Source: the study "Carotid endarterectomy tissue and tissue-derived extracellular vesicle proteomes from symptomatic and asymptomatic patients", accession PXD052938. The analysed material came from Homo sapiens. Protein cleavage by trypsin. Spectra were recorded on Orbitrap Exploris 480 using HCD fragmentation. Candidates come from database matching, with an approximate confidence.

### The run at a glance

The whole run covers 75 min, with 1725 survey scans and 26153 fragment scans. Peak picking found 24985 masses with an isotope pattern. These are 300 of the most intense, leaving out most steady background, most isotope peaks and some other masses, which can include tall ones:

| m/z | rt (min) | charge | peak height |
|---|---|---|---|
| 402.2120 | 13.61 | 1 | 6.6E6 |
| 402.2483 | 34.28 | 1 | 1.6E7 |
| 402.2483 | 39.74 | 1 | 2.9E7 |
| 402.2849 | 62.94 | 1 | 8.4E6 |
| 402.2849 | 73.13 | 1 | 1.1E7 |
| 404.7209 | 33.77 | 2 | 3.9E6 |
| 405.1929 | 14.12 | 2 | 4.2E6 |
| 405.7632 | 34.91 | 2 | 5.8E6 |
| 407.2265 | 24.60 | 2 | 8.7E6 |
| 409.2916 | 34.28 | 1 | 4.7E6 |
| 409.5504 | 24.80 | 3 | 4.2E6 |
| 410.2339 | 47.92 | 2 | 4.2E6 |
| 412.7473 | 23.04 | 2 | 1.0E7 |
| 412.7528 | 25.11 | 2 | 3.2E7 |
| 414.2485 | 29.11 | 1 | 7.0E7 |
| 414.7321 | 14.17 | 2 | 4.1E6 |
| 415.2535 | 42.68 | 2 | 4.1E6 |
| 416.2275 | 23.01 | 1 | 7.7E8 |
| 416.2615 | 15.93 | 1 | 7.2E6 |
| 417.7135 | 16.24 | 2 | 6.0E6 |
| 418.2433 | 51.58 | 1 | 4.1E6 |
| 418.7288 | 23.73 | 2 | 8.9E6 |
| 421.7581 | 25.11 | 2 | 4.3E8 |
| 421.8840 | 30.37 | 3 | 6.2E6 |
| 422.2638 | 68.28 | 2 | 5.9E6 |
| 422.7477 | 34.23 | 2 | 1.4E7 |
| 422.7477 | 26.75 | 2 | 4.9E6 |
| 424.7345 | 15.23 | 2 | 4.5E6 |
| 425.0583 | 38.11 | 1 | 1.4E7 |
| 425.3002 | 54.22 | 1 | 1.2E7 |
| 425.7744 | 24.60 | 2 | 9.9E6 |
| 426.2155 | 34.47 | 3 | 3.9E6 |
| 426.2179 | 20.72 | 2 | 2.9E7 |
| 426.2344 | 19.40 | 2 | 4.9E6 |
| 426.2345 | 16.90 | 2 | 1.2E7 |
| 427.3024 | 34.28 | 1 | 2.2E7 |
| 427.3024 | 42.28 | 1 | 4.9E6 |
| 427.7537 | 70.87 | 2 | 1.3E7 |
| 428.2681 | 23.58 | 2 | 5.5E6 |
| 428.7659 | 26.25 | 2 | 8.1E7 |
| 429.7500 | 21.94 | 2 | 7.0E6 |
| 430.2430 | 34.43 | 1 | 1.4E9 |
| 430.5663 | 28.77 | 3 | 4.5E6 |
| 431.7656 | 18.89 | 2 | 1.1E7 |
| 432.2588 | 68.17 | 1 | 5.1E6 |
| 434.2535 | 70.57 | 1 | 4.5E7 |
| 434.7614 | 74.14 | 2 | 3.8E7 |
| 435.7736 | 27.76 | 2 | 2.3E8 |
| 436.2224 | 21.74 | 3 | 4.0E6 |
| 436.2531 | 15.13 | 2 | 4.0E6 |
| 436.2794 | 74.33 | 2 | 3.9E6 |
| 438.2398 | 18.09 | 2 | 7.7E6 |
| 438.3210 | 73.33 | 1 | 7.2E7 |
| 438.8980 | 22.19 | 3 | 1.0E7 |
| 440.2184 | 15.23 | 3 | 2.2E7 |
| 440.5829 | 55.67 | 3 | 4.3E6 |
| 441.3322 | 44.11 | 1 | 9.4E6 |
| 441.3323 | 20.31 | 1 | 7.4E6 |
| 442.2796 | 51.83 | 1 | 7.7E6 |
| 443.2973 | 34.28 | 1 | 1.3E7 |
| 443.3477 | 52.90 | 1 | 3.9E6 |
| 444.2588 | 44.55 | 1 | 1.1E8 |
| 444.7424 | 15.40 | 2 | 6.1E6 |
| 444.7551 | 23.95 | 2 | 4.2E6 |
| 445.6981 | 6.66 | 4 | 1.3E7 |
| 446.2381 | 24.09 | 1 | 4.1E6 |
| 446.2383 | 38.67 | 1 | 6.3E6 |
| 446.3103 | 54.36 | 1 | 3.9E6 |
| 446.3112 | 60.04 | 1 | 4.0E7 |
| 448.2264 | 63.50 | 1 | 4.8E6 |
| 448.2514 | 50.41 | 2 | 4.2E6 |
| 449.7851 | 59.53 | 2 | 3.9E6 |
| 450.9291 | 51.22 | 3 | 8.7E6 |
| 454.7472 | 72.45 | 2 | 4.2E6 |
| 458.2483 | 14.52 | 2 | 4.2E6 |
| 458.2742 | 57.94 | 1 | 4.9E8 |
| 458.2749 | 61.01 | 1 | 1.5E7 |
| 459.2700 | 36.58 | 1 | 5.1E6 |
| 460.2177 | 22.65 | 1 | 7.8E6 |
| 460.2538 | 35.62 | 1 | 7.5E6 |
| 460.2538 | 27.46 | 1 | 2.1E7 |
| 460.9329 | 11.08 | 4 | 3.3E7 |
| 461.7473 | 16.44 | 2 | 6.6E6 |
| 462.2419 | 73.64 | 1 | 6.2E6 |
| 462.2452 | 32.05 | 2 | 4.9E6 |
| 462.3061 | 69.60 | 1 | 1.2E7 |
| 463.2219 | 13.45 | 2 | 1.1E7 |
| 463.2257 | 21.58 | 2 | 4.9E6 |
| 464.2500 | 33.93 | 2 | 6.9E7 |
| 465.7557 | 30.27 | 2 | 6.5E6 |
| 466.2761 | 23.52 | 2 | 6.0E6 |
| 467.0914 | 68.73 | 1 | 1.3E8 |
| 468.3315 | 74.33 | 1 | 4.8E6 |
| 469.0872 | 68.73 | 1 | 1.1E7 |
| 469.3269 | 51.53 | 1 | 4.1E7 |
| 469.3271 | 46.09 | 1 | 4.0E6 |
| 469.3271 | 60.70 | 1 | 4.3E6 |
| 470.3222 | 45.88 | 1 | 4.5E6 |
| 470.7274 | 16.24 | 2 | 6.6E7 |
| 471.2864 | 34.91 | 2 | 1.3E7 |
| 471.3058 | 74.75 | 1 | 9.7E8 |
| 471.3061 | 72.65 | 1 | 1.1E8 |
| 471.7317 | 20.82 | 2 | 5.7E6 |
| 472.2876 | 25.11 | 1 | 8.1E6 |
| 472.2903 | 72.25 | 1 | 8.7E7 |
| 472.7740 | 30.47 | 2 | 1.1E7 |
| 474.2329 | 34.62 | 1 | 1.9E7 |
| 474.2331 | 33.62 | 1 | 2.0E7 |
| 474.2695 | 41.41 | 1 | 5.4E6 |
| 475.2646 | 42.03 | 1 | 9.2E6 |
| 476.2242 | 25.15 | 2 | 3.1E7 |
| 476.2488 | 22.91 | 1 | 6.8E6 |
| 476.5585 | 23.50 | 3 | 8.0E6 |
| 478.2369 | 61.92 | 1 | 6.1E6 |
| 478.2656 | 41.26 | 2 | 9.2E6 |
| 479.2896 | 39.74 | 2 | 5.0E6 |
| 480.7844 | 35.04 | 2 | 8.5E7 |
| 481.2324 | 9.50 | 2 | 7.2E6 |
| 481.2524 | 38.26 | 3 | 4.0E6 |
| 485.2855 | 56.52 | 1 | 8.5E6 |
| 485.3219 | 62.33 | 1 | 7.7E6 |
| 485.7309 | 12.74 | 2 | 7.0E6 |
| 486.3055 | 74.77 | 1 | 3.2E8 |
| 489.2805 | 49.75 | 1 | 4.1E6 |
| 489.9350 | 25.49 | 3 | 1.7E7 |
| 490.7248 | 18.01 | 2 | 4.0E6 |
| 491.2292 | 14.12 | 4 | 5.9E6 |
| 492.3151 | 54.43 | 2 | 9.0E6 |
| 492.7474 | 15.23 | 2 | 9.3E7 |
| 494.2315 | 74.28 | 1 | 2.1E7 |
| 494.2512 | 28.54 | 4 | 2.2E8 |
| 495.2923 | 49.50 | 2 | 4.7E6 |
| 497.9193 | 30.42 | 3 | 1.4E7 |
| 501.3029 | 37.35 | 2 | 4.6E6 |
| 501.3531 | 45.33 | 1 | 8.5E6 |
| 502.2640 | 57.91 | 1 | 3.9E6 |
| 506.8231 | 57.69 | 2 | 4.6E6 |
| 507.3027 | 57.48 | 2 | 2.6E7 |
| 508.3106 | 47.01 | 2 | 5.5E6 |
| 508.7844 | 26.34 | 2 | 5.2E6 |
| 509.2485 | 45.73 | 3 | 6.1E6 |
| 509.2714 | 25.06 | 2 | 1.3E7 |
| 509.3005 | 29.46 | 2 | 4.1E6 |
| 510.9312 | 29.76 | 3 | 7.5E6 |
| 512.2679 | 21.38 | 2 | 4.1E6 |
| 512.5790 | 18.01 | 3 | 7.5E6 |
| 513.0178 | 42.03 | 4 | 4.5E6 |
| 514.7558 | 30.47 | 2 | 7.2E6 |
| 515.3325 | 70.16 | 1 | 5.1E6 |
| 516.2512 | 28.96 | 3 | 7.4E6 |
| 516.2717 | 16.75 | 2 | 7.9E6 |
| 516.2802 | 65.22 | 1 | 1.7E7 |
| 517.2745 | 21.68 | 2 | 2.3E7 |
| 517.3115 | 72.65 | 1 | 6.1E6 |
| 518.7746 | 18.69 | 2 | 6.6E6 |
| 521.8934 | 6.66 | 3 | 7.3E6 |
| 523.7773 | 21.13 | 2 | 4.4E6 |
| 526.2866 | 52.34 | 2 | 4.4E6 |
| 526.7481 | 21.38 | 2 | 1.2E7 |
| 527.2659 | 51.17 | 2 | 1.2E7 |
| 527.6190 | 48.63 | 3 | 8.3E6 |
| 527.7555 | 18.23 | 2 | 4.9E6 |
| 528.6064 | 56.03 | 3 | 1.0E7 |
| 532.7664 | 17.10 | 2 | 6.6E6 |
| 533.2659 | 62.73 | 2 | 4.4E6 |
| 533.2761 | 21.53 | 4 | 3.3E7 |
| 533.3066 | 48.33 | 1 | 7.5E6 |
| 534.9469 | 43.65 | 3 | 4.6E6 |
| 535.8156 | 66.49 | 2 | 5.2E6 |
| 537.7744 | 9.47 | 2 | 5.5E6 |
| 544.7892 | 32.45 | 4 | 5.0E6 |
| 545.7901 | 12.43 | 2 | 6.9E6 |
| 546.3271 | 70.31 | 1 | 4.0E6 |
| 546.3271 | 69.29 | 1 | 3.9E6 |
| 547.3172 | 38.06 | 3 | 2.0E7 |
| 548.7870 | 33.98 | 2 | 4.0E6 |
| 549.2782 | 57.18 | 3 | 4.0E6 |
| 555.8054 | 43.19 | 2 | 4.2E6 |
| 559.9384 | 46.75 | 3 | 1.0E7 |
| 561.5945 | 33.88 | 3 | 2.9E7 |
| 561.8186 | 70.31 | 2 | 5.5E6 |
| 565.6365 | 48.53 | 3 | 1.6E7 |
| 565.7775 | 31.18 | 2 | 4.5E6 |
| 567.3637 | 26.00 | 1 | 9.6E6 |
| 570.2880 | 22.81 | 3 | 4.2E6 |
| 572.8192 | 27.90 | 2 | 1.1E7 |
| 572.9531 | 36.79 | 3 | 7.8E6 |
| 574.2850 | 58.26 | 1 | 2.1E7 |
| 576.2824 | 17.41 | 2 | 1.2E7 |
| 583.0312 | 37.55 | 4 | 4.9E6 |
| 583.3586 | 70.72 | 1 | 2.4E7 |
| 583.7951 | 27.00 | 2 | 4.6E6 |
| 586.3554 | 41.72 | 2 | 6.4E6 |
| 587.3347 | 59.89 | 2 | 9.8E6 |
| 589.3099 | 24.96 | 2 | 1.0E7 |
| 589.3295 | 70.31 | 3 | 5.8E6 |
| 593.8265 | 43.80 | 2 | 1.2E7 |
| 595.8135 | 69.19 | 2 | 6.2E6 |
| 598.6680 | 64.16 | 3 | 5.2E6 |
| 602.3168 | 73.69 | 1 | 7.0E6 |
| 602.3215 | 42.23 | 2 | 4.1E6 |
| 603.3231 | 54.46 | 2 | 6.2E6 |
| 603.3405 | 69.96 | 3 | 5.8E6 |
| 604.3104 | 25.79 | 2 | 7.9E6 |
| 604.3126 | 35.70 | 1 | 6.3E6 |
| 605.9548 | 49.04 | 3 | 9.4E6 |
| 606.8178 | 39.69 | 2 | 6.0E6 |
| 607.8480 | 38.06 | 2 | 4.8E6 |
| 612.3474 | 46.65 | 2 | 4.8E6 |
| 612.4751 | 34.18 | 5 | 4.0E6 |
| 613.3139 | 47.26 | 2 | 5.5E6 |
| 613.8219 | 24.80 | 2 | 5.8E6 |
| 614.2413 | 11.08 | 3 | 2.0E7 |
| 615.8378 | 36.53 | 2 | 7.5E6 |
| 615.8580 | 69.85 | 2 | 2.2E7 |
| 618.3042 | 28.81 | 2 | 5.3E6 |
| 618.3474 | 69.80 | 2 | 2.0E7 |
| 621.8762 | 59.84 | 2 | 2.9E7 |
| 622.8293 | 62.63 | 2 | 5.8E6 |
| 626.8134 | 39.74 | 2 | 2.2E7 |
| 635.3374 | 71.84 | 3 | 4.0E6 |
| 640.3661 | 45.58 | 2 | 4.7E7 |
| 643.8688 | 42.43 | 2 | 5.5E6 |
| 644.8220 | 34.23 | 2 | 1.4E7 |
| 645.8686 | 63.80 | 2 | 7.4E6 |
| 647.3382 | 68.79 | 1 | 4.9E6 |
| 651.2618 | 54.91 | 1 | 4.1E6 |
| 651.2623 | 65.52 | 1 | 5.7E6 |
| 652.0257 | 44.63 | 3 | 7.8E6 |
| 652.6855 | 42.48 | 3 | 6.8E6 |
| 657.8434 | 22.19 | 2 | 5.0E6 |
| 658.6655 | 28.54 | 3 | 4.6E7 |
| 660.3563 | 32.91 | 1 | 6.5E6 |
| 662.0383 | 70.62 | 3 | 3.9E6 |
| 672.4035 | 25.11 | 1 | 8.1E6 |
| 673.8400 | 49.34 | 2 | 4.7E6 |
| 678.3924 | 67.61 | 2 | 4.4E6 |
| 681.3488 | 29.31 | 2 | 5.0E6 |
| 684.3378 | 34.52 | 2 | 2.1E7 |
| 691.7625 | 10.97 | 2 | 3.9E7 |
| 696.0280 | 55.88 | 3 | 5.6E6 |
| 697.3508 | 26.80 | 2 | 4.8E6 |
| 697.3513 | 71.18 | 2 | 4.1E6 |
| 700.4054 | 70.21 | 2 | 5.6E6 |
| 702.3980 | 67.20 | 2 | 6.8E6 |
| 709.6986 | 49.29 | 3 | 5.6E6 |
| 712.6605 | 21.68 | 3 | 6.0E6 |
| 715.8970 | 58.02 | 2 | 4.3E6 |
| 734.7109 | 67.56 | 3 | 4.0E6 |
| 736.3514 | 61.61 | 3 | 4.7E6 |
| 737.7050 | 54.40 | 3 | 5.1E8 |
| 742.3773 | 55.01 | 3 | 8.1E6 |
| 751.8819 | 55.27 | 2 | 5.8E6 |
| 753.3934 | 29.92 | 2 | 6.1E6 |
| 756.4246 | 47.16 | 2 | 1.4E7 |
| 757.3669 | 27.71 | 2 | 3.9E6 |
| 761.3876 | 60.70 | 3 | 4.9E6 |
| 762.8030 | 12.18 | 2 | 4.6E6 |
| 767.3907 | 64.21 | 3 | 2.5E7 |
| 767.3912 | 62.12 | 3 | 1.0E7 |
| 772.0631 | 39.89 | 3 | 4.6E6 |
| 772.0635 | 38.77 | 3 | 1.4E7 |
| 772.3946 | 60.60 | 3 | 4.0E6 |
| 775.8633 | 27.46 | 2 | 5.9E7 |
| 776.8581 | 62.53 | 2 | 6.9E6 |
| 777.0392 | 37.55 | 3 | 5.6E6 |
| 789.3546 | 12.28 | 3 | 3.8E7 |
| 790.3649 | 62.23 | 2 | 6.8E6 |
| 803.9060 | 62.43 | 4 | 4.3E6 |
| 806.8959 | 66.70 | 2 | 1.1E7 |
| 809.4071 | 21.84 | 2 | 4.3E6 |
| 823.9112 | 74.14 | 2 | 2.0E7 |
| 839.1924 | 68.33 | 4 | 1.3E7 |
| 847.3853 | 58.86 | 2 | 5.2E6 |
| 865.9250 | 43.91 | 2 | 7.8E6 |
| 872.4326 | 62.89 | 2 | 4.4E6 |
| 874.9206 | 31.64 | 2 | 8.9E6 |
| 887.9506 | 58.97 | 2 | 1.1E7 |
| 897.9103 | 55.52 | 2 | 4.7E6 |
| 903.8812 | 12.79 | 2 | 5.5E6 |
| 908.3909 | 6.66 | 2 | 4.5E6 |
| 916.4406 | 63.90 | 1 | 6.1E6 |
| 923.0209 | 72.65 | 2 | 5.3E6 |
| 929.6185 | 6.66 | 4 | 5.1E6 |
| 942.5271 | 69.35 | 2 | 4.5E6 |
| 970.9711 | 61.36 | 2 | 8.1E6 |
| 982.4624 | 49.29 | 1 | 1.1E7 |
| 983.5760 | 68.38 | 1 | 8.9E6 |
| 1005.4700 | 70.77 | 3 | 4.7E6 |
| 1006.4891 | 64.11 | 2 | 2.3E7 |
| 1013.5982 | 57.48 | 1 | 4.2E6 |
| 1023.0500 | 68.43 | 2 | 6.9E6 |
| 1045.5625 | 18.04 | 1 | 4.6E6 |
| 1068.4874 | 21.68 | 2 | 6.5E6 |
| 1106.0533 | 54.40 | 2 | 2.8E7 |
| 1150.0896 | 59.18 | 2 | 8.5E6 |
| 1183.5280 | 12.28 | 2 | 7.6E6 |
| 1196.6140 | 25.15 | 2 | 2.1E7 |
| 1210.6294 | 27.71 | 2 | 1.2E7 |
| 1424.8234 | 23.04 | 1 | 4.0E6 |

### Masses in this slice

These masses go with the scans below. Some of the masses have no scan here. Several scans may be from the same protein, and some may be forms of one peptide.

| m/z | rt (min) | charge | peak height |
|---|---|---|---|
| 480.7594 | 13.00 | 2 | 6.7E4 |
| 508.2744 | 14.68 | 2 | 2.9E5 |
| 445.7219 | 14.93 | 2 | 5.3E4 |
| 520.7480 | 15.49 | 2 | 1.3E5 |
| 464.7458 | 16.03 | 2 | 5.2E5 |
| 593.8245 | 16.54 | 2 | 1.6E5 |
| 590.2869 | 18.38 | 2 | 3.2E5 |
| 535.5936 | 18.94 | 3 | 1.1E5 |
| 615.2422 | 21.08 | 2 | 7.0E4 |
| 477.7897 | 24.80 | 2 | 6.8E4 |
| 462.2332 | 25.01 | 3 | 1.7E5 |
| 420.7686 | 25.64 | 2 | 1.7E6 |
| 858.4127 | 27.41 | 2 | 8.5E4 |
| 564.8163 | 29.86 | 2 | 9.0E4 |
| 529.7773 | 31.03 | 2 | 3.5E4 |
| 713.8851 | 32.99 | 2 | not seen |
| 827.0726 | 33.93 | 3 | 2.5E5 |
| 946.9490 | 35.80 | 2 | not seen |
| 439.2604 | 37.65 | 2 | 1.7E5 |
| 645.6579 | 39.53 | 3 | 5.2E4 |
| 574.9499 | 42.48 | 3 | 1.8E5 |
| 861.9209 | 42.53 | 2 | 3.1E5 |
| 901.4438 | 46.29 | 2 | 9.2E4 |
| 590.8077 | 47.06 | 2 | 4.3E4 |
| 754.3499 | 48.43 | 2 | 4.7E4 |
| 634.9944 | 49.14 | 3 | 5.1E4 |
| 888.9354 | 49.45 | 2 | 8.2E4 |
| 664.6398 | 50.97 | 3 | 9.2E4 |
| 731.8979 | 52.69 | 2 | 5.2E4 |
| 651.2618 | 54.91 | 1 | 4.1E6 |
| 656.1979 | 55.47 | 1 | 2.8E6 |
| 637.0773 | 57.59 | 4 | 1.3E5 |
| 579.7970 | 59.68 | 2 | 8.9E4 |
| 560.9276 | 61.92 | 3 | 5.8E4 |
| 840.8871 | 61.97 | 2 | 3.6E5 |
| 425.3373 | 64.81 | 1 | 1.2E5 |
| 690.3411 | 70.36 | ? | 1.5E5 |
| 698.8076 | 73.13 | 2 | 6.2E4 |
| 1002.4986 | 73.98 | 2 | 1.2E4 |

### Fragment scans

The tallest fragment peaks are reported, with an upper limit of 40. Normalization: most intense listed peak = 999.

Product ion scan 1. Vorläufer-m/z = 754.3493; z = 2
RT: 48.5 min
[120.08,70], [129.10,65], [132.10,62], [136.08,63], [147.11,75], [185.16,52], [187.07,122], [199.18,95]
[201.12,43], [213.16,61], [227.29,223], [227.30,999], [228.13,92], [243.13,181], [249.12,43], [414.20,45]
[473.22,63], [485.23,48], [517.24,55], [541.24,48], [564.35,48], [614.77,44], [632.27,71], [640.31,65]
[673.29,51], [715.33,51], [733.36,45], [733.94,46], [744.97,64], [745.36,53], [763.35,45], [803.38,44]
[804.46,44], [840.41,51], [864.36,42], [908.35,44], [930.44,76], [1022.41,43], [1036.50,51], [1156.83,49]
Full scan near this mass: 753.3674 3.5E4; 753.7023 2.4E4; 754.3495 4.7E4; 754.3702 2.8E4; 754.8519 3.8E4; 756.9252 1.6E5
Best candidate: GEVQAM(ox)LGQSTEEL
Match probability: 99%
Peak identities: y1 at 132.10, b2 at 187.07, y2-H2O at 243.13, b4 at 414.20, y4-H2O at 473.22, b5 at 485.23, b6 at 632.27, b7 at 745.36, y7 at 763.35, b9 at 930.44

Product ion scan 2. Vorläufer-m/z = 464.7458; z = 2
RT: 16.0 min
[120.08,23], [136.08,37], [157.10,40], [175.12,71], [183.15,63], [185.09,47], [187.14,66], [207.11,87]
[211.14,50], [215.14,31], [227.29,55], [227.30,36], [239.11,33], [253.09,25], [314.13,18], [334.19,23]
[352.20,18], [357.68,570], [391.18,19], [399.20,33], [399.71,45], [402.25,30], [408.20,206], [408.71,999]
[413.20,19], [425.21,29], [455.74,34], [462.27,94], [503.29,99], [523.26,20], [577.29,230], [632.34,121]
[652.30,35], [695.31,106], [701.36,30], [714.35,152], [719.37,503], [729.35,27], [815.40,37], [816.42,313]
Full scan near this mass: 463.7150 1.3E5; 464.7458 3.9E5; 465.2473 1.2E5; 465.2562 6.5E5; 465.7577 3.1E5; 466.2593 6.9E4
Best candidate: LTHDSSIR
Match probability: 99%
Peak identities: y1 at 175.12, a2 at 187.14, b2 at 215.14, b3-H2O at 334.19, b3 at 352.20, y6(2+) at 357.68, y7-H2O(2+) at 399.20, y7(2+) at 408.20, prec-H2O(2+) at 455.74, y4 at 462.27, y5 at 577.29, y6 at 714.35, y7 at 815.40

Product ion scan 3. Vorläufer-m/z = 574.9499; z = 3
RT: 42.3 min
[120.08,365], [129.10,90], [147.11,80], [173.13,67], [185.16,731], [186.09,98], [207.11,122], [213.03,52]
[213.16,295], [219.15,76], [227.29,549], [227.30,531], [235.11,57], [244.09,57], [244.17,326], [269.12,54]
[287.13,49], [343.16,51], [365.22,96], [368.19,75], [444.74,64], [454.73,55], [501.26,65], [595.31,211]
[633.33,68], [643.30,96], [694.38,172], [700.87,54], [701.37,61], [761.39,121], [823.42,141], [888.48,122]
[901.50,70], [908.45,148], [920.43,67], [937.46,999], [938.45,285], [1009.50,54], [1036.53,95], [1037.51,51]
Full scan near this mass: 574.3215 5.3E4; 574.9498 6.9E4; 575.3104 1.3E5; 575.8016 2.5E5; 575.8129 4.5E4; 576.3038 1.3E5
Best candidate: ANTVQEATFQM(ox)ELPK
Match probability: 99%
Peak identities: Imm-F at 120.08, y1-H2O at 129.10, y1 at 147.11, b2 at 186.09, y2 at 244.17, b3-H2O at 269.12, b3 at 287.13, b4-H2O at 368.19, y7(2+) at 454.73, y5 at 633.33, b6 at 643.30, y6 at 761.39, y7 at 908.45, y8 at 1009.50

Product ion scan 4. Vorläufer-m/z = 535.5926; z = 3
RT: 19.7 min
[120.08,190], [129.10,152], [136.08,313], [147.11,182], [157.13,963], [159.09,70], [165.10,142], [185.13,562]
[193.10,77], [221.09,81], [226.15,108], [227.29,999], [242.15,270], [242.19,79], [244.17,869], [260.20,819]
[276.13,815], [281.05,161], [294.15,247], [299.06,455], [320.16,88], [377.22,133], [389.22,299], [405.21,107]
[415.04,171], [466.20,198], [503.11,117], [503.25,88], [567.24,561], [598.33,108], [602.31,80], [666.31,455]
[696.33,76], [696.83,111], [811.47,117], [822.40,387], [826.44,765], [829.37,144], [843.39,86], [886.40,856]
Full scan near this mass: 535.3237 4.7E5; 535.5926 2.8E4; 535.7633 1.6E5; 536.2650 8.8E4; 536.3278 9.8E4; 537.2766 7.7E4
Best candidate: C(cam)FPKALGYVTGDM(ox)K isolated at M+2
Match probability: 99%
Peak identities: Imm-F at 120.08, y1-H2O at 129.10, Imm-Y at 136.08, y1 at 147.11, int ALG at 242.15, y2 at 294.15, int GYV at 320.16, int ALGY at 405.21, y4 at 466.20, y5-CH4SO at 503.25, y5 at 567.24, y6-CH4SO at 602.31, y6 at 666.31, y8-CH4SO at 822.40, y7 at 829.37, y8 at 886.40

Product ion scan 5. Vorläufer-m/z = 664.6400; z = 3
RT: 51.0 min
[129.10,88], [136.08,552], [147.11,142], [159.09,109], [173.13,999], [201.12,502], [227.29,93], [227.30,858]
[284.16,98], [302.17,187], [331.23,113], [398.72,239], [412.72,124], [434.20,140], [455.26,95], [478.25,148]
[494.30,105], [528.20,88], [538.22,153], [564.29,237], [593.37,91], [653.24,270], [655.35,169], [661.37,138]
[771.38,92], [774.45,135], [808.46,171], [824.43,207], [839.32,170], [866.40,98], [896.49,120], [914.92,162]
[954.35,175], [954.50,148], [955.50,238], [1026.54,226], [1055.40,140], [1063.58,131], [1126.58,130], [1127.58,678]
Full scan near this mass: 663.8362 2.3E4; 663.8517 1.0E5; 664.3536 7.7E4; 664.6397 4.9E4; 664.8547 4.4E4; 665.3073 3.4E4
Best candidate: unassigned

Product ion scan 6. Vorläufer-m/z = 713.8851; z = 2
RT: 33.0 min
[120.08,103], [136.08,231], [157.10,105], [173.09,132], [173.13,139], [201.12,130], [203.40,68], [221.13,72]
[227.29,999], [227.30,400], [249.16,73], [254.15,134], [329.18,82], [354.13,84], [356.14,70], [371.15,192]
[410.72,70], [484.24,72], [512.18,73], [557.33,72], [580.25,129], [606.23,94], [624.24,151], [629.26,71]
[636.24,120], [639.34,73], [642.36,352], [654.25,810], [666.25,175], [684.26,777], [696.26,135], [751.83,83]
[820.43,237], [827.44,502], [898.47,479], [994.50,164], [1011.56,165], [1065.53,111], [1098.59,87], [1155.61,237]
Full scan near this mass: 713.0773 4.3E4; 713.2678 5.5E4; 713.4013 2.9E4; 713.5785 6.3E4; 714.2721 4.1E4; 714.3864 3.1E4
Best candidate: ATVGSLAGQPLQER
Match probability: 99%
Peak identities: b2 at 173.09, b3-H2O at 254.15, b4 at 329.18, b8-H2O at 639.34, y5 at 642.36, y7 at 827.44, y8 at 898.47, y9 at 1011.56, y10 at 1098.59, y11 at 1155.61

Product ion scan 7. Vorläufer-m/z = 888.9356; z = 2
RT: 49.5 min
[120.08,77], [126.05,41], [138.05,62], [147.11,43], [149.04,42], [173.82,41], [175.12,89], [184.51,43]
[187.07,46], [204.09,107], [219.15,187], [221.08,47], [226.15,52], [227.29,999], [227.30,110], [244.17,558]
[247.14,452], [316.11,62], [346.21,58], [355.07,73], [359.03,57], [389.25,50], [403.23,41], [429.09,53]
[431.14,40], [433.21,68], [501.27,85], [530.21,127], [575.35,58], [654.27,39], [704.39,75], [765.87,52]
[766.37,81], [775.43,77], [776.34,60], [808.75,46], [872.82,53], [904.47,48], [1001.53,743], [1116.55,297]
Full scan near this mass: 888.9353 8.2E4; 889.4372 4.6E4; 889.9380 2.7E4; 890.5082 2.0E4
Best candidate: VFVGEEDPEAESVTLR
Match probability: 99%
Peak identities: Imm-F at 120.08, y1 at 175.12, int GE at 187.07, a2 at 219.15, b2 at 247.14, int GEE at 316.11, b3 at 346.21, y3 at 389.25, b4 at 403.23, int GEED at 431.14, int FVGE at 433.21, y9(2+) at 501.27, y5 at 575.35, y6 at 704.39, y14(2+) at 765.87, y14(2+) 13C at 766.37, y7 at 775.43, b7 at 776.34, y8 at 904.47, y9 at 1001.53, y10 at 1116.55

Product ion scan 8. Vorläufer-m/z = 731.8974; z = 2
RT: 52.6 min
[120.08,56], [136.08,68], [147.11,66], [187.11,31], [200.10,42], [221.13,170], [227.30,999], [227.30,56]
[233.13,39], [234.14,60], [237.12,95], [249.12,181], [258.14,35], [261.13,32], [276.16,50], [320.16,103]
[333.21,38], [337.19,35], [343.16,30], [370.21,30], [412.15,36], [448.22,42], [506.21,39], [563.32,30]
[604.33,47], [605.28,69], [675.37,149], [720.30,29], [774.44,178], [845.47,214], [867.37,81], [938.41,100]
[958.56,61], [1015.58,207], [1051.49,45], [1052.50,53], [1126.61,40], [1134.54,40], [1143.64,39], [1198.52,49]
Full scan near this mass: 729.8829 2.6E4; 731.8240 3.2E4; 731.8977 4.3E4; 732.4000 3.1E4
Best candidate: TFAQGLAVAGDVVSK
Match probability: 99%
Peak identities: Imm-F at 120.08, y1 at 147.11, int VS at 187.11, int AQ at 200.10, a2 at 221.13, y2 at 234.14, b2 at 249.12, b3 at 320.16, y3 at 333.21, int VAGD at 343.16, int AQGL at 370.21, b4 at 448.22, y12-H2O(2+) at 563.32, y6 at 604.33, y7 at 675.37, y8 at 774.44, y9 at 845.47, y10 at 958.56, y11 at 1015.58, y12-NH3 at 1126.61, y12 at 1143.64

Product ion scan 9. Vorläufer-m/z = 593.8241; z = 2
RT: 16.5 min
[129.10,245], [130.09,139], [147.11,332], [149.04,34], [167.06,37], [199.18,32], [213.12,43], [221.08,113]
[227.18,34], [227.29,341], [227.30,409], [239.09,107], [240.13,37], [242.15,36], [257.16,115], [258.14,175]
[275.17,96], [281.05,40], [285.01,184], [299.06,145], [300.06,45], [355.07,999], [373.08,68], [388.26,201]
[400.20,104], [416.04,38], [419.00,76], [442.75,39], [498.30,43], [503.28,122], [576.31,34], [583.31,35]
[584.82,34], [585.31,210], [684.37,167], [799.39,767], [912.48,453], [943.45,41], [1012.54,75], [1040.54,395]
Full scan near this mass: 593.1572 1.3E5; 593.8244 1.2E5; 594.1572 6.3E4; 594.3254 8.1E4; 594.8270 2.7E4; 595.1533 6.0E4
Best candidate: LLRDADDLQK
Match probability: 99%
Peak identities: y1-H2O at 129.10, y1-NH3 at 130.09, y1 at 147.11, a2 at 199.18, b2 at 227.18, int LQ at 242.15, y2-H2O at 257.16, y2-NH3 at 258.14, y2 at 275.17, y3 at 388.26, b7(2+) at 400.20, b4 at 498.30, y4 at 503.28, prec-H2O(2+) at 584.82, prec-NH3(2+) at 585.31, b6 at 684.37, b7 at 799.39, b8 at 912.48, y8-NH3 at 943.45, a9 at 1012.54, b9 at 1040.54

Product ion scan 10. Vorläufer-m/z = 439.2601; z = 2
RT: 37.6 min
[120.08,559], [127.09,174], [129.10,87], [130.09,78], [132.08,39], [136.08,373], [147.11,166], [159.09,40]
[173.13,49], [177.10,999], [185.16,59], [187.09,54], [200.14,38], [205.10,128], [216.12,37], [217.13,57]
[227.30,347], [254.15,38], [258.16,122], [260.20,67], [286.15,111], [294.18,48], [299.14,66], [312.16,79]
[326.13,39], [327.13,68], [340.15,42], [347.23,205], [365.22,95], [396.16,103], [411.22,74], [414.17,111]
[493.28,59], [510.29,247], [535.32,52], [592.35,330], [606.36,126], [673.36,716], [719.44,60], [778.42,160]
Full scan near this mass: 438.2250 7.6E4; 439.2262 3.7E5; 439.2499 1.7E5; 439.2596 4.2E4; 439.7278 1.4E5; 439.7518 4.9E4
Best candidate: ASLAFLQK
Match probability: 98%
Peak identities: Imm-F at 120.08, y1-H2O at 129.10, y1-NH3 at 130.09, y1 at 147.11, b3-H2O at 254.15, y4 at 535.32, y5 at 606.36, y6 at 719.44

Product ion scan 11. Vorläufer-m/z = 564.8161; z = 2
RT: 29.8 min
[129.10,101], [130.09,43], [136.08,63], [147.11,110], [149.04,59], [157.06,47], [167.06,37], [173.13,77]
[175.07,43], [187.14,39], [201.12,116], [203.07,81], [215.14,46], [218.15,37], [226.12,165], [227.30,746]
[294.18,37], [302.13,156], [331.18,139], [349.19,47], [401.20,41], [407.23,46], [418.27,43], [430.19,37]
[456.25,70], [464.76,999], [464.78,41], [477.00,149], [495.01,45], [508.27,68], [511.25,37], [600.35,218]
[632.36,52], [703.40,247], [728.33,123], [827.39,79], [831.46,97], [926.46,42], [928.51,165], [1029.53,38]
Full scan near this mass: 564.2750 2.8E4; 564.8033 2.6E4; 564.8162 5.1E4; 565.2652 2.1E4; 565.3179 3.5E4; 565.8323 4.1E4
Best candidate: LSPQAVN(deam)SIAK
Match probability: 98%
Peak identities: y1-H2O at 129.10, y1-NH3 at 130.09, y1 at 147.11, a2 at 173.13, int N(deam)S-CO at 175.07, b2 at 201.12, int N(deam)S at 203.07, y2 at 218.15, int PQ at 226.12, int VN(deam)S at 302.13, y8-H2O(2+) at 407.23, y4 at 418.27, y9-NH3(2+) at 456.25, y9(2+) at 464.76, y10(2+) at 508.27, int PQAVN(deam) at 511.25, y6 at 632.36, y7 at 703.40, y8 at 831.46, y9 at 928.51

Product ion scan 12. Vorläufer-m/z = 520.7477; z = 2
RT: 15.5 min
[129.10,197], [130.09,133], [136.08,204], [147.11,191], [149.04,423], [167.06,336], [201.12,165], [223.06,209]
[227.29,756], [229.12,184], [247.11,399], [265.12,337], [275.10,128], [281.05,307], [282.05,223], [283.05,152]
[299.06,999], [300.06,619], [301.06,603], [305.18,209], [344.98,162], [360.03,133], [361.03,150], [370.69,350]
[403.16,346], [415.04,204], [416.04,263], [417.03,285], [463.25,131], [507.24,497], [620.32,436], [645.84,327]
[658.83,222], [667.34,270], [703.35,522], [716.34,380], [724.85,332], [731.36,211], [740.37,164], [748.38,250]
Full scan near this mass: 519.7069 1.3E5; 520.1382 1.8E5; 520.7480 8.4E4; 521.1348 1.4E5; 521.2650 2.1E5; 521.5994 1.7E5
Best candidate: EYQLSDSAK
Match probability: 99%
Peak identities: y1-H2O at 129.10, y1-NH3 at 130.09, Imm-Y at 136.08, y1 at 147.11, y2-NH3 at 201.12, a2 at 265.12, b2-H2O at 275.10, y3 at 305.18, b3-H2O at 403.16, y5 at 507.24, y6 at 620.32, y7-NH3 at 731.36, y7 at 748.38

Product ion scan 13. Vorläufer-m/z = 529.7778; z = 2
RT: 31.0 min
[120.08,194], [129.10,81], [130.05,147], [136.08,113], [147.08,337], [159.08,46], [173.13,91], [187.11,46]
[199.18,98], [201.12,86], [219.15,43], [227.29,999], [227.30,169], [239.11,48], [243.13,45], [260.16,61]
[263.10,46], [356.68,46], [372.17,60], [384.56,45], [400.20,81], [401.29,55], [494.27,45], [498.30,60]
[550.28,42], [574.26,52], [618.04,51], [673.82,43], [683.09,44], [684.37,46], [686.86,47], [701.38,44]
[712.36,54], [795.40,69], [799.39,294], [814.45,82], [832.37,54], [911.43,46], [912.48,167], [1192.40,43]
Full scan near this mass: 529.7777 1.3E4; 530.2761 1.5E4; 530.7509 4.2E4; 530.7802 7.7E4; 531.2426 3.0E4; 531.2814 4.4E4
Against scan 9, the neutral mass is about 128.09 Da lighter. The peaks in common include scan 9's b4, b6, b7, b7(2+) and b8. Shifted by that mass: that scan's y2 to 147.08 (y1 here), y3 to 260.16 (y2 here).
Best candidate: LLRDADDLQ
Match probability: 99%
Peak identities: y1-NH3 at 130.05, y1 at 147.08, a2 at 199.18, y2-NH3 at 243.13, y2 at 260.16, b7(2+) at 400.20, b4 at 498.30, b6 at 684.37, b7 at 799.39, y7 at 832.37, b8 at 912.48

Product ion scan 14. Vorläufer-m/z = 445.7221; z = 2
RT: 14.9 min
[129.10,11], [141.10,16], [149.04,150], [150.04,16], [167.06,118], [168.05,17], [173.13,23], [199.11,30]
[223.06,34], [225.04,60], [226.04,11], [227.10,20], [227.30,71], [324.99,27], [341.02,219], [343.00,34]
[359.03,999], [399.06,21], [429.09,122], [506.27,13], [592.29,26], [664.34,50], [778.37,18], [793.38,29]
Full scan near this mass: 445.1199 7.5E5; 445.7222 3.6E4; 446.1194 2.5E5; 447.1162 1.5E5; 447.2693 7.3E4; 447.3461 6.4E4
Best candidate: PEASFSPR
Match probability: 75%
Lower-ranked matches: none of these (confidence 25%)
Peak identities: a2 at 199.11, b2 at 227.10, y4 at 506.27, y6 at 664.34, y7 at 793.38

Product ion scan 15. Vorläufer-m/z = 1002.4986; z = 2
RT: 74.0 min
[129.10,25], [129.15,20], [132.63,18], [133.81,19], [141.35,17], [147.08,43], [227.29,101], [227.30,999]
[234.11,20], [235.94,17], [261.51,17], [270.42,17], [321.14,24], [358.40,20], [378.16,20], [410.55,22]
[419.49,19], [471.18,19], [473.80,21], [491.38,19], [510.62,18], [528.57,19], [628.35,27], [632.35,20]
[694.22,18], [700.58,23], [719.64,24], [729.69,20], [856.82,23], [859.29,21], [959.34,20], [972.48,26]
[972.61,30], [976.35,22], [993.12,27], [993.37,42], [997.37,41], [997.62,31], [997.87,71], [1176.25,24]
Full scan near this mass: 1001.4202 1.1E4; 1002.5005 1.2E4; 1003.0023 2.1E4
Best candidate: WVQTLSEQVQEELLSSQ
Match probability: 80%
Lower-ranked matches: none of these (confidence 20%)
Peak identities: y1 at 147.08, y2 at 234.11, y3 at 321.14, b5 at 628.35, b8 at 972.48

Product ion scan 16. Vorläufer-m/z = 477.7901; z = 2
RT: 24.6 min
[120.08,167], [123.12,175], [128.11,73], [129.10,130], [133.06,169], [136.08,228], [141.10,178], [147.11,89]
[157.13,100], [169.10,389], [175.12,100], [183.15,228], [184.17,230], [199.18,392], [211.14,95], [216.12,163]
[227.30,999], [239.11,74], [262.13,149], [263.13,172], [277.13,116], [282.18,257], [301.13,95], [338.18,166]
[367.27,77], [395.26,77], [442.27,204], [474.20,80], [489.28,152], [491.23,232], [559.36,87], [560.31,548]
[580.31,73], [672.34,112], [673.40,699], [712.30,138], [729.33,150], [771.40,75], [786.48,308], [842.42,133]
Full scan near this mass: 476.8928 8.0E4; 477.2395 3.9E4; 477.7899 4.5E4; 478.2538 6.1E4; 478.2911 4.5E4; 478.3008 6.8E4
Best candidate: APIIAVTRN
Match probability: 99%
Peak identities: y1 at 133.06, a2 at 141.10, b2 at 169.10, b3 at 282.18, a4 at 367.27, b4 at 395.26, y8(2+) at 442.27, y4 at 489.28, y5 at 560.31, y6 at 673.40, y7 at 786.48

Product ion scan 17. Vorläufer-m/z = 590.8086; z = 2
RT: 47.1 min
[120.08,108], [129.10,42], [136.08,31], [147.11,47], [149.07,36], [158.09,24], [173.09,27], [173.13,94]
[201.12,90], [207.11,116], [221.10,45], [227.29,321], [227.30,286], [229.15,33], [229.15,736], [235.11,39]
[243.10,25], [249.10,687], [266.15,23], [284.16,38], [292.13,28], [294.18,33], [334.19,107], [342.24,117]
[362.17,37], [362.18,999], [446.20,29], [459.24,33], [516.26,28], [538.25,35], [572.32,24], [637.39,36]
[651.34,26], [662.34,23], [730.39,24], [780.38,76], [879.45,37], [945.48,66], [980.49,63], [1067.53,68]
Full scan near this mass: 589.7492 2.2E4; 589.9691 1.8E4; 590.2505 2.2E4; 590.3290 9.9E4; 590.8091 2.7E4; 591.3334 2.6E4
Best candidate: ISTVELEDFK
Match probability: 99%
Peak identities: Imm-F at 120.08, y1-H2O at 129.10, y1 at 147.11, a2 at 173.13, b2 at 201.12, b3-H2O at 284.16, y2 at 294.18, y4 at 538.25, y5 at 651.34, y6 at 780.38, y7 at 879.45, y8 at 980.49, y9 at 1067.53

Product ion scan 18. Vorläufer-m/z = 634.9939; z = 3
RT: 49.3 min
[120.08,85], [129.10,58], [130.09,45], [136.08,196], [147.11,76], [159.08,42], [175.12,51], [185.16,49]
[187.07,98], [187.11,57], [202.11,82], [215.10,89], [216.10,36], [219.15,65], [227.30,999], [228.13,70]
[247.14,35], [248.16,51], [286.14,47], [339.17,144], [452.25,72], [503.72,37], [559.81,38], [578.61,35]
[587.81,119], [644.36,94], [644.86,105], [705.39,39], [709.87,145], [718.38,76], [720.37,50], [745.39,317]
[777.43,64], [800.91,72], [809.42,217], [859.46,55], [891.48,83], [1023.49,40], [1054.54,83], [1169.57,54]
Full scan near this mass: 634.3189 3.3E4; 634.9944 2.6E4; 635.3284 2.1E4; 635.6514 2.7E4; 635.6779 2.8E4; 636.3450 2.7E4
Best candidate: GEVQAMLGQSTEELRVR
Match probability: 90%
Peak identities: a2 at 159.08, y1 at 175.12, b2 at 187.07, b3 at 286.14, y10(2+) at 587.81, y11(2+) at 644.36, y11(2+) 13C at 644.86, y12(2+) at 709.87, y13(2+) at 745.39, y14-NH3(2+) at 800.91, y14(2+) at 809.42

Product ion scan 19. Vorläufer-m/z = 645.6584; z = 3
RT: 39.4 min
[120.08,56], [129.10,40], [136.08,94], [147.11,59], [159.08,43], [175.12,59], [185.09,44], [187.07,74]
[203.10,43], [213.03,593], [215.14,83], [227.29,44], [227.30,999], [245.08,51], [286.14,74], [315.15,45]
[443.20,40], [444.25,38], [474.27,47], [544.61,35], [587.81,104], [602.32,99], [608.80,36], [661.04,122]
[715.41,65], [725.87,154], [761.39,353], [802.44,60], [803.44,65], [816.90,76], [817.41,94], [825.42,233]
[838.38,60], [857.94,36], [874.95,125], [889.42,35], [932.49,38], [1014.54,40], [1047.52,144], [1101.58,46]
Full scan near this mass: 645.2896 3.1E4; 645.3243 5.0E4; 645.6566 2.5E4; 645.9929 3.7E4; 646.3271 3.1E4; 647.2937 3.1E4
Best candidate: GEVQAM(diox)LGQSTEELRVR
Match probability: 40%
Lower-ranked matches: none of these (confidence 60%)
Peak identities: a2 at 159.08, y1 at 175.12, b2 at 187.07, b3 at 286.14, y10(2+) at 587.81, y12(2+) at 725.87, y13(2+) at 761.39, y14-NH3(2+) at 816.90, y14-NH3(2+) 13C at 817.41, y14(2+) at 825.42, y15(2+) at 874.95

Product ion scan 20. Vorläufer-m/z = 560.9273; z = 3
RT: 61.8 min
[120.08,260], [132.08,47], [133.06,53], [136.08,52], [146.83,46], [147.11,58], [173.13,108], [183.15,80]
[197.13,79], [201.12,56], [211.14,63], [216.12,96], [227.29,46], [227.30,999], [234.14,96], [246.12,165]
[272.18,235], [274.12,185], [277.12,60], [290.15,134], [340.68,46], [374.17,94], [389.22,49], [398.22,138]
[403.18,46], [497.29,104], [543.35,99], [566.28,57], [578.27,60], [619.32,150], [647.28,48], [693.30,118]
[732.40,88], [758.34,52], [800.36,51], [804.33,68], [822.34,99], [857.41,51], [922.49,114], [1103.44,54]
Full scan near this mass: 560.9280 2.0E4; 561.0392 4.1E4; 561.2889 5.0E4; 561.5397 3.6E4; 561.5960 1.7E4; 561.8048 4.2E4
Best candidate: SWFEPLVEDM(ox)QRQ
Match probability: 99%
Peak identities: Imm-F at 120.08, y3(2+) at 216.12, a2 at 246.12, b2 at 274.12, int FEP at 374.17, b3-H2O at 403.18, y9(2+) at 566.28, y4 at 578.27, b5 at 647.28, y5 at 693.30, y6-CH4SO at 758.34, y6-H2O at 804.33, y6 at 822.34, y7-CH4SO at 857.41

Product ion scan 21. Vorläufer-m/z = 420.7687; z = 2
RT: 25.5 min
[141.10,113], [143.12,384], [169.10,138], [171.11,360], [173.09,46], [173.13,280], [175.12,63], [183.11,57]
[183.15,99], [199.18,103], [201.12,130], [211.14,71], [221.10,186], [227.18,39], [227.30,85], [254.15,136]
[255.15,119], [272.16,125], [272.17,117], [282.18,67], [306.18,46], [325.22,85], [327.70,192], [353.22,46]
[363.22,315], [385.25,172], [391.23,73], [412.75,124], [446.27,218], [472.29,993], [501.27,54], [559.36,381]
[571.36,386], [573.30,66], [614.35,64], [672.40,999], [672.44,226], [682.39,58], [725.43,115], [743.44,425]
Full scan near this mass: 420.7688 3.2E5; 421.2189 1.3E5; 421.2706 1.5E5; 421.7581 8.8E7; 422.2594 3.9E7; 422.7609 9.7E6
Compared with scan 16, the neutral mass is about 114.04 Da lighter. Recurring here: scan 16's b2 and b3. Shifted by that mass, divided by the ion's charge: scan 16's y5 to 446.27 (y4 here), y6 to 559.36 (y5 here), y7 to 672.44 (y6 here), y8(2+) to 385.25 (y7(2+) here).
Best candidate: APIIAVTR
Match probability: 99%
Peak identities: a2 at 141.10, b2 at 169.10, y1 at 175.12, b3 at 282.18, y7(2+) at 385.25, y4 at 446.27, y5 at 559.36, y6 at 672.44
Apparently also in the isolation window: VATVSLPR (2+, m/z 421.76): b2 at 171.11, b3 at 272.16, y2 at 272.17, y4 at 472.29, y5 at 571.36, y6 at 672.40, y7 at 743.44

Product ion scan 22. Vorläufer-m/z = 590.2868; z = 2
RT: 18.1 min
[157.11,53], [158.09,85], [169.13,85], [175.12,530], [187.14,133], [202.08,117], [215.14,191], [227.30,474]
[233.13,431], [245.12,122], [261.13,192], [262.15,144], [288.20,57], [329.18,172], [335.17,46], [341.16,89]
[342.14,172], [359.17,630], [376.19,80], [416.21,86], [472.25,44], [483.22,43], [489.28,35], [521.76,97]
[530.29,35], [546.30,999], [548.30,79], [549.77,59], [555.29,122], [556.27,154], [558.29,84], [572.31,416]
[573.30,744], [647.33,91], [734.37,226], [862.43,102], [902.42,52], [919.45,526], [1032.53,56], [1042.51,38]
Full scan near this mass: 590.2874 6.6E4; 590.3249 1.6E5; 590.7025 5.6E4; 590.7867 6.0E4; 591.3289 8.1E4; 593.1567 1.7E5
Best candidate: M(ox)LGQSTEELR
Match probability: 99%
Peak identities: y1-H2O at 157.11, y1-NH3 at 158.09, y1 at 175.12, a2 at 233.13, b2 at 261.13, y2 at 288.20, prec-CH4SO(2+) at 558.29, y5 at 647.33, y6 at 734.37, y7 at 862.43, y8-NH3 at 902.42, y8 at 919.45, y9 at 1032.53

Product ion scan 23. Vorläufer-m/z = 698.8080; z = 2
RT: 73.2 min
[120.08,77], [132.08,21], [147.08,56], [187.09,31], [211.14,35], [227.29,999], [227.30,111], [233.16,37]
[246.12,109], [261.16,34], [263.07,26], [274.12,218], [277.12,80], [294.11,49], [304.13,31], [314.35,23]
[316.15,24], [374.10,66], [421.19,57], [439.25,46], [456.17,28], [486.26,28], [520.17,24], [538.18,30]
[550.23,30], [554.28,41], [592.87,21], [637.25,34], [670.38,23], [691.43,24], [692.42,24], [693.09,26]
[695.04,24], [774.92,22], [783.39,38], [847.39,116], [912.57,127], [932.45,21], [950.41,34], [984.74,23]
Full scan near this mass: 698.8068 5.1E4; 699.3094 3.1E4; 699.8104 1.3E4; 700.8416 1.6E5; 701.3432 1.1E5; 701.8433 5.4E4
Against scan 20, the neutral mass is about 284.16 Da lighter. Recurring here: scan 20's b2. Moved by the same mass: scan 20's y4 to 294.11 (y2 here), y6 to 538.18 (y4 here).
Best candidate: SWFEPLVEDM(ox)Q
Match probability: 99%
Peak identities: Imm-F at 120.08, y1 at 147.08, a2 at 246.12, b2 at 274.12, y2 at 294.11, b3 at 421.19, int EPLV at 439.25, y4-H2O at 520.17, y4 at 538.18, b4 at 550.23, int PLVED at 554.28, y5 at 637.25, y7-CH4SO at 783.39, y7 at 847.39

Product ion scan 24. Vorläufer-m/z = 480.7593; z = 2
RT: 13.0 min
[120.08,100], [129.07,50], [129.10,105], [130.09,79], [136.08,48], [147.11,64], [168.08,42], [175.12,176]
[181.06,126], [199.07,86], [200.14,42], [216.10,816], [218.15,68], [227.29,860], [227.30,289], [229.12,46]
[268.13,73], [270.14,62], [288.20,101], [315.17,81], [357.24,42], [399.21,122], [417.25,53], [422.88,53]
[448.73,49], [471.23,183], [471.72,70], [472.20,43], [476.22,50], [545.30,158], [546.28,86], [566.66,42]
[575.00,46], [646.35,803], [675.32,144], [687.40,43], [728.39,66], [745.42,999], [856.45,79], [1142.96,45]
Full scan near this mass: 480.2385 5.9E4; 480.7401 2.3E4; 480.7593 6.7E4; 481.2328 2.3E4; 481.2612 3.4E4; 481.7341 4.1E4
Best candidate: SQVTQELR
Match probability: 99%
Peak identities: y1 at 175.12, b2-NH3 at 199.07, b2 at 216.10, y2 at 288.20, b3 at 315.17, y3 at 417.25, y4 at 545.30, y5 at 646.35, y6-NH3 at 728.39, y6 at 745.42, y7-NH3 at 856.45

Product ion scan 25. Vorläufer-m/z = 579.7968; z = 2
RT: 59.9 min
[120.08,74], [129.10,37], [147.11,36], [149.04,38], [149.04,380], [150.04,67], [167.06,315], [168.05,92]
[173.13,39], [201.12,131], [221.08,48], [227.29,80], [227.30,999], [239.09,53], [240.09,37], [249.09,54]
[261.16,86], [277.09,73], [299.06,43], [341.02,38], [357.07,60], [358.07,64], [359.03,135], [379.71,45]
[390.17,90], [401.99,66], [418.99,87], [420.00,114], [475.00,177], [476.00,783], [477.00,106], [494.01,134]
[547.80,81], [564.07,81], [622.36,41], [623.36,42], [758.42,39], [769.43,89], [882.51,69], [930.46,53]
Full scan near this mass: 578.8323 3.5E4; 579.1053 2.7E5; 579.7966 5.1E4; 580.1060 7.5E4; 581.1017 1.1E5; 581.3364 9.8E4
Best candidate: M(ox)EIFTLFNK
Match probability: 80%
Lower-ranked matches: none of these (confidence 20%)
Peak identities: Imm-F at 120.08, y1-H2O at 129.10, y1 at 147.11, a2 at 249.09, y2 at 261.16, b2 at 277.09, b3 at 390.17, prec-CH4SO(2+) at 547.80, y5 at 622.36, y6 at 769.43, y7 at 882.51

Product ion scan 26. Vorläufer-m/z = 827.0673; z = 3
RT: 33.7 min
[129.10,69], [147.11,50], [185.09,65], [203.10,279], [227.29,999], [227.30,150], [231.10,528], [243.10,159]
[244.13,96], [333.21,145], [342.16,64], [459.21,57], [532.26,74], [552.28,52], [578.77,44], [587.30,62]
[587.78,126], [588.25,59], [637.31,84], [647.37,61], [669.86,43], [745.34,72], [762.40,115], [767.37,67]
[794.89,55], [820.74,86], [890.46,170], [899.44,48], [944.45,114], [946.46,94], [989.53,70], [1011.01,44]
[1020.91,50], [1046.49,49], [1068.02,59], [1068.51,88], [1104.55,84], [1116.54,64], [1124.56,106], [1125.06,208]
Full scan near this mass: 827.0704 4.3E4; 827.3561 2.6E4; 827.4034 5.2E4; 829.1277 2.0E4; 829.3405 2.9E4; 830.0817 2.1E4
Best candidate: TEIDKPSQM(ox)QVTDVQDNSISVK isolated at M+1
Match probability: 85%
Lower-ranked matches: none of these (confidence 15%)
Peak identities: y1-H2O at 129.10, y1 at 147.11, int PS at 185.09, a2 at 203.10, b2 at 231.10, int DK at 244.13, y3 at 333.21, b4 at 459.21, b10-H2O(2+) at 578.77, b5 at 587.30, b10(2+) at 587.78, int PSQM(ox)Q at 588.25, b11(2+) at 637.31, y6 at 647.37, b13(2+) at 745.34, y7 at 762.40, b14(2+) at 794.89, prec-H2O(3+) at 820.74, y8 at 890.46, b8 at 899.44, y17(2+) at 946.46, y9 at 989.53, b9 at 1046.49, y19(2+) at 1068.02, y19(2+) 13C at 1068.51, y10 at 1104.55, y20(2+) at 1124.56, y20(2+) 13C at 1125.06

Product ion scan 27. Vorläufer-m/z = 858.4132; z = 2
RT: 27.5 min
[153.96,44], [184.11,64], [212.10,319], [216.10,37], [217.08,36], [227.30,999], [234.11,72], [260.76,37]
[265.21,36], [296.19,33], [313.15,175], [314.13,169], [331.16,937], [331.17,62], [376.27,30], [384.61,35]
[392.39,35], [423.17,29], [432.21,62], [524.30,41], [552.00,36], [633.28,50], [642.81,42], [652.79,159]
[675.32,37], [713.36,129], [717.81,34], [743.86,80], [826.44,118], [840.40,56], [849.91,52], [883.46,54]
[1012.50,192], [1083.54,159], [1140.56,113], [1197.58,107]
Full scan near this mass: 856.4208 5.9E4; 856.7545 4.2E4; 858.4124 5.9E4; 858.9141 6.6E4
Best candidate: ALRDGAELGEAGGSTPNT
Match probability: 99%
Peak identities: int PN-CO at 184.11, int PN at 212.10, y2-H2O at 216.10, y2-NH3 at 217.08, y2 at 234.11, y3-H2O at 313.15, y3-NH3 at 314.13, y3 at 331.16, y4 at 432.21, y7 at 633.28, b14(2+) at 642.81, b7 at 713.36, b8 at 826.44, b9 at 883.46, b10 at 1012.50, b11 at 1083.54, b12 at 1140.56, b13 at 1197.58

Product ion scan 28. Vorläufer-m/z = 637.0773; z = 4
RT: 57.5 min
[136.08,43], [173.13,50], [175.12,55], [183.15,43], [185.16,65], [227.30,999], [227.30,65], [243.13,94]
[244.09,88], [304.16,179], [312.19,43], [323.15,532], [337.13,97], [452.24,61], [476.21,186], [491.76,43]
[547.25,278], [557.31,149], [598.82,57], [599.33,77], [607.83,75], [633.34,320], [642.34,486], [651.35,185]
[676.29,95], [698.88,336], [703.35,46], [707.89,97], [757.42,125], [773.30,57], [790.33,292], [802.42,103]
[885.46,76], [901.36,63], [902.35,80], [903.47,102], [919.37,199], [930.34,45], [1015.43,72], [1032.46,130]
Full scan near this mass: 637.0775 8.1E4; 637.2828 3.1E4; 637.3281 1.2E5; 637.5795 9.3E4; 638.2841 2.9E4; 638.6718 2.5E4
Best candidate: SLDHHIVTPLTSLVIENEAGDER
Match probability: 99%
Peak identities: a2 at 173.13, y1 at 175.12, int IE at 243.13, int EN at 244.09, y2 at 304.16, int TPL at 312.19, b8(2+) at 452.24, y4 at 476.21, b9-H2O(2+) at 491.76, y5 at 547.25, b10(2+) at 557.31, b11-H2O(2+) at 598.82, b11-H2O(2+) 13C at 599.33, b11(2+) at 607.83, b12-H2O(2+) at 642.34, b12(2+) at 651.35, y6 at 676.29, b13-H2O(2+) at 698.88, b6 at 703.35, b13(2+) at 707.89, b14(2+) at 757.42, y7-NH3 at 773.30, y7 at 790.33, b7 at 802.42, b8-H2O at 885.46, y8-H2O at 901.36, y8-NH3 at 902.35, b8 at 903.47, y8 at 919.37, y9-NH3 at 1015.43, y9 at 1032.46

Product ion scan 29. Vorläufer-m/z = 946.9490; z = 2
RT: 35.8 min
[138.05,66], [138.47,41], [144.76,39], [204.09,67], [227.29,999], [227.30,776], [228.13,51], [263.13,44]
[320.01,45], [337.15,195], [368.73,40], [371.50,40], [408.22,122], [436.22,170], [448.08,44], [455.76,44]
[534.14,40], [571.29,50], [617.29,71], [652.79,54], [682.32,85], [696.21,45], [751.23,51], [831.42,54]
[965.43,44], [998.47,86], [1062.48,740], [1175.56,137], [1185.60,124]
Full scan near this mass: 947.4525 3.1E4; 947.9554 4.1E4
Best candidate: EPQVYTLPPSQEEM(ox)TK
Match probability: 35%
Lower-ranked matches: EPQVYTLPP(ox)SQEEMTK (confidence 5%); none of these (confidence 60%)
These differ only in where the modification sits.
Peak identities, assuming the first: b3-H2O at 337.15, b4-H2O at 436.22, b5 at 617.29, b7 at 831.42, y8 at 965.43, y9-CH4SO at 998.47, y9 at 1062.48, y10 at 1175.56

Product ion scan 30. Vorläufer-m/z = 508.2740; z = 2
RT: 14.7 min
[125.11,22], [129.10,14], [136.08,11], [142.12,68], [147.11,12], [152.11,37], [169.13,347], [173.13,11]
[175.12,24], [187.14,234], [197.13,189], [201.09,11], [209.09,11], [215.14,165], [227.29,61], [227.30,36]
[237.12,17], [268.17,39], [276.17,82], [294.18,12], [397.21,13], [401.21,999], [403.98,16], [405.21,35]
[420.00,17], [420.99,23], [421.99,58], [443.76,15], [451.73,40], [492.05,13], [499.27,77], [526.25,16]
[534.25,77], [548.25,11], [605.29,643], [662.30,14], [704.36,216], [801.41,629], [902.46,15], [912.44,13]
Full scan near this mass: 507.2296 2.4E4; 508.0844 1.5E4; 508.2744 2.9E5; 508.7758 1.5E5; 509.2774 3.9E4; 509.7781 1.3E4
Best candidate: LTPVAEETR
Match probability: 99%
Peak identities: y1 at 175.12, a2 at 187.14, b2-H2O at 197.13, int AE at 201.09, b2 at 215.14, int PVA at 268.17, y2 at 276.17, b3-H2O at 294.18, int PVAE at 397.21, y7(2+) at 401.21, y3 at 405.21, y8(2+) at 451.73, prec-H2O(2+) at 499.27, int PVAEE at 526.25, y4 at 534.25, y5 at 605.29, y6 at 704.36, y7 at 801.41, y8 at 902.46

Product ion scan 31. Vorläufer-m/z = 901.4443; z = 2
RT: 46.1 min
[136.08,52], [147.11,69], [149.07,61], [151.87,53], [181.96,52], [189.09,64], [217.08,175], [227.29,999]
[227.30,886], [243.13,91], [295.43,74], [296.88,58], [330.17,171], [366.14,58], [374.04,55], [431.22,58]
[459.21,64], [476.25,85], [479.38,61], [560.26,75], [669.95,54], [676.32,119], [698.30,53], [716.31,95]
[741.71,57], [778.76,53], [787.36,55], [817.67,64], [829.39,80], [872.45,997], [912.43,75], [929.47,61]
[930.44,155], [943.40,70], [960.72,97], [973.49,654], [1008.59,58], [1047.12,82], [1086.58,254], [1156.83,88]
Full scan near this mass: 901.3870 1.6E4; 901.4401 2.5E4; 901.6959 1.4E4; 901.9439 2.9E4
Best candidate: SELEEQLTPVAEETRA
Match probability: 99%
Peak identities: a2 at 189.09, b2 at 217.08, int EL at 243.13, b3 at 330.17, a4 at 431.22, b4 at 459.21, y4 at 476.25, y6 at 676.32, b6-H2O at 698.30, b6 at 716.31, b7 at 829.39, y8 at 872.45, b8-H2O at 912.43, b8 at 930.44, y9 at 973.49, y10 at 1086.58

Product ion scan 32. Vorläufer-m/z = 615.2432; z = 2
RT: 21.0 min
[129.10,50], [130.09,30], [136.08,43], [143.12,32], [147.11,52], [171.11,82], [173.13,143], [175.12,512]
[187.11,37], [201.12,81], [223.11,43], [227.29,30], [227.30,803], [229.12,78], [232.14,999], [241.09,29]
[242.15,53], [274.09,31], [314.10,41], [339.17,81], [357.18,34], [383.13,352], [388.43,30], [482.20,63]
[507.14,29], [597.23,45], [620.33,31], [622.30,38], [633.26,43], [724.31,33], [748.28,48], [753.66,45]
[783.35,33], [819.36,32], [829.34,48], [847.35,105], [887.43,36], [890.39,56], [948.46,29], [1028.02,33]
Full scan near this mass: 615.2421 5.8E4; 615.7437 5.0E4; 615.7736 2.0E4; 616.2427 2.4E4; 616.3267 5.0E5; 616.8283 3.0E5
Best candidate: LGADM(ox)EDVC(triox)GR
Match probability: 85%
Lower-ranked matches: none of these (confidence 15%)
Peak identities: a2 at 143.12, b2 at 171.11, y1 at 175.12, y2 at 232.14, b3 at 242.15, b4-H2O at 339.17, b4 at 357.18, y3 at 383.13, y4 at 482.20, int DM(ox)ED at 507.14, y5 at 597.23, b6 at 633.26, b7 at 748.28, b8-CH4SO at 783.35, a8 at 819.36, b8-H2O at 829.34, b8 at 847.35

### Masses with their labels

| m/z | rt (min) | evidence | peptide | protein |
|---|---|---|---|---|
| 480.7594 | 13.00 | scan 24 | SQVTQELR | APOE |
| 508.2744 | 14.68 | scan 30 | LTPVAEETR | APOE |
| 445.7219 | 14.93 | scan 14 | PEASFSPR (uncertain) | ITIH4, if the peptide is right |
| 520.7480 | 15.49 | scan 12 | EYQLSDSAK | GNA11 (or a close relative) |
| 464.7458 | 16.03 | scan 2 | LTHDSSIR | FGG |
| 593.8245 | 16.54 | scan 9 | LLRDADDLQK | APOE |
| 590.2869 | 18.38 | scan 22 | M(ox)LGQSTEELR | APOE |
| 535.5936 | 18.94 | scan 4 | C(cam)FPKALGYVTGDM(ox)K isolated at M+2 | SLC14A1 |
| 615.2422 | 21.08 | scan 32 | LGADM(ox)EDVC(triox)GR | APOE |
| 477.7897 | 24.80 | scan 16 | APIIAVTRN | PKM |
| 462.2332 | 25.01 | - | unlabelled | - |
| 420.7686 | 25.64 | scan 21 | APIIAVTR | PKM |
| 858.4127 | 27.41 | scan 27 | ALRDGAELGEAGGSTPNT | MRGPRF |
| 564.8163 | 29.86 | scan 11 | LSPQAVN(deam)SIAK | SRI |
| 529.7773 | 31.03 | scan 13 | LLRDADDLQ | APOE |
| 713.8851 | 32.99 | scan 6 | ATVGSLAGQPLQER | APOE |
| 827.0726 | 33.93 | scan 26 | TEIDKPSQM(ox)QVTDVQDNSISVK isolated at M+1 | FN1 |
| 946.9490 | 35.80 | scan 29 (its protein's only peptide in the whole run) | EPQVYTLPPSQEEM(ox)TK (only a guess) | IGHG4, if the peptide is right (rests on one peptide) |
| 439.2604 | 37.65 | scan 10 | ASLAFLQK | PLA2G7 |
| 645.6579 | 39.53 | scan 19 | GEVQAM(diox)LGQSTEELRVR (only a guess) | APOE, if the peptide is right |
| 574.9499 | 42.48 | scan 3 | ANTVQEATFQM(ox)ELPK | ITIH4 |
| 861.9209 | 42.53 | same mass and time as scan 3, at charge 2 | ANTVQEATFQM(ox)ELPK | ITIH4 |
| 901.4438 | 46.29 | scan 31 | SELEEQLTPVAEETRA | APOE |
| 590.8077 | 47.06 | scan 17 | ISTVELEDFK | ASPN |
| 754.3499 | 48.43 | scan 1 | GEVQAM(ox)LGQSTEEL | APOE |
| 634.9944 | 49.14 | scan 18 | GEVQAMLGQSTEELRVR | APOE |
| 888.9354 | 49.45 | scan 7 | VFVGEEDPEAESVTLR | FERMT3 |
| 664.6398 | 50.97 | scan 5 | unlabelled | - |
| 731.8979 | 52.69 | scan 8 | TFAQGLAVAGDVVSK | GPC4 |
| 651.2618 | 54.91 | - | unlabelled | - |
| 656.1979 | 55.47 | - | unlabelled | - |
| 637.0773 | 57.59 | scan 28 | SLDHHIVTPLTSLVIENEAGDER | ITIH2 |
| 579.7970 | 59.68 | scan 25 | M(ox)EIFTLFNK (uncertain) | RFTN1, if the peptide is right |
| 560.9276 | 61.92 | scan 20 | SWFEPLVEDM(ox)QRQ | APOE |
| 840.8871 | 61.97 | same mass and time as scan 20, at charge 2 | SWFEPLVEDM(ox)QRQ | APOE |
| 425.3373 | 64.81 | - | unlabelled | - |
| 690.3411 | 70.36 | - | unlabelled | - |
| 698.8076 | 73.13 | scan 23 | SWFEPLVEDM(ox)Q | APOE |
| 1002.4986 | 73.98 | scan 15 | WVQTLSEQVQEELLSSQ (uncertain) | APOE, if the peptide is right |

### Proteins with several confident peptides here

- Scans 1, 6, 9, 13, 18, 20, 22, 23, 24, 30, 31 and 32: 12 peptides of Apolipoprotein E (APOE, P02649). These scans cover residues 72-79, 94-109, 122-132, 138-154, 166-175, 211-224 and 281-293 of its 317 residues. Scans 15 and 19 may belong here too.
- Scans 16 and 21: 2 peptides of Pyruvate kinase PKM (PKM, P14618). These scans cover residues 448-456 of its 531 residues.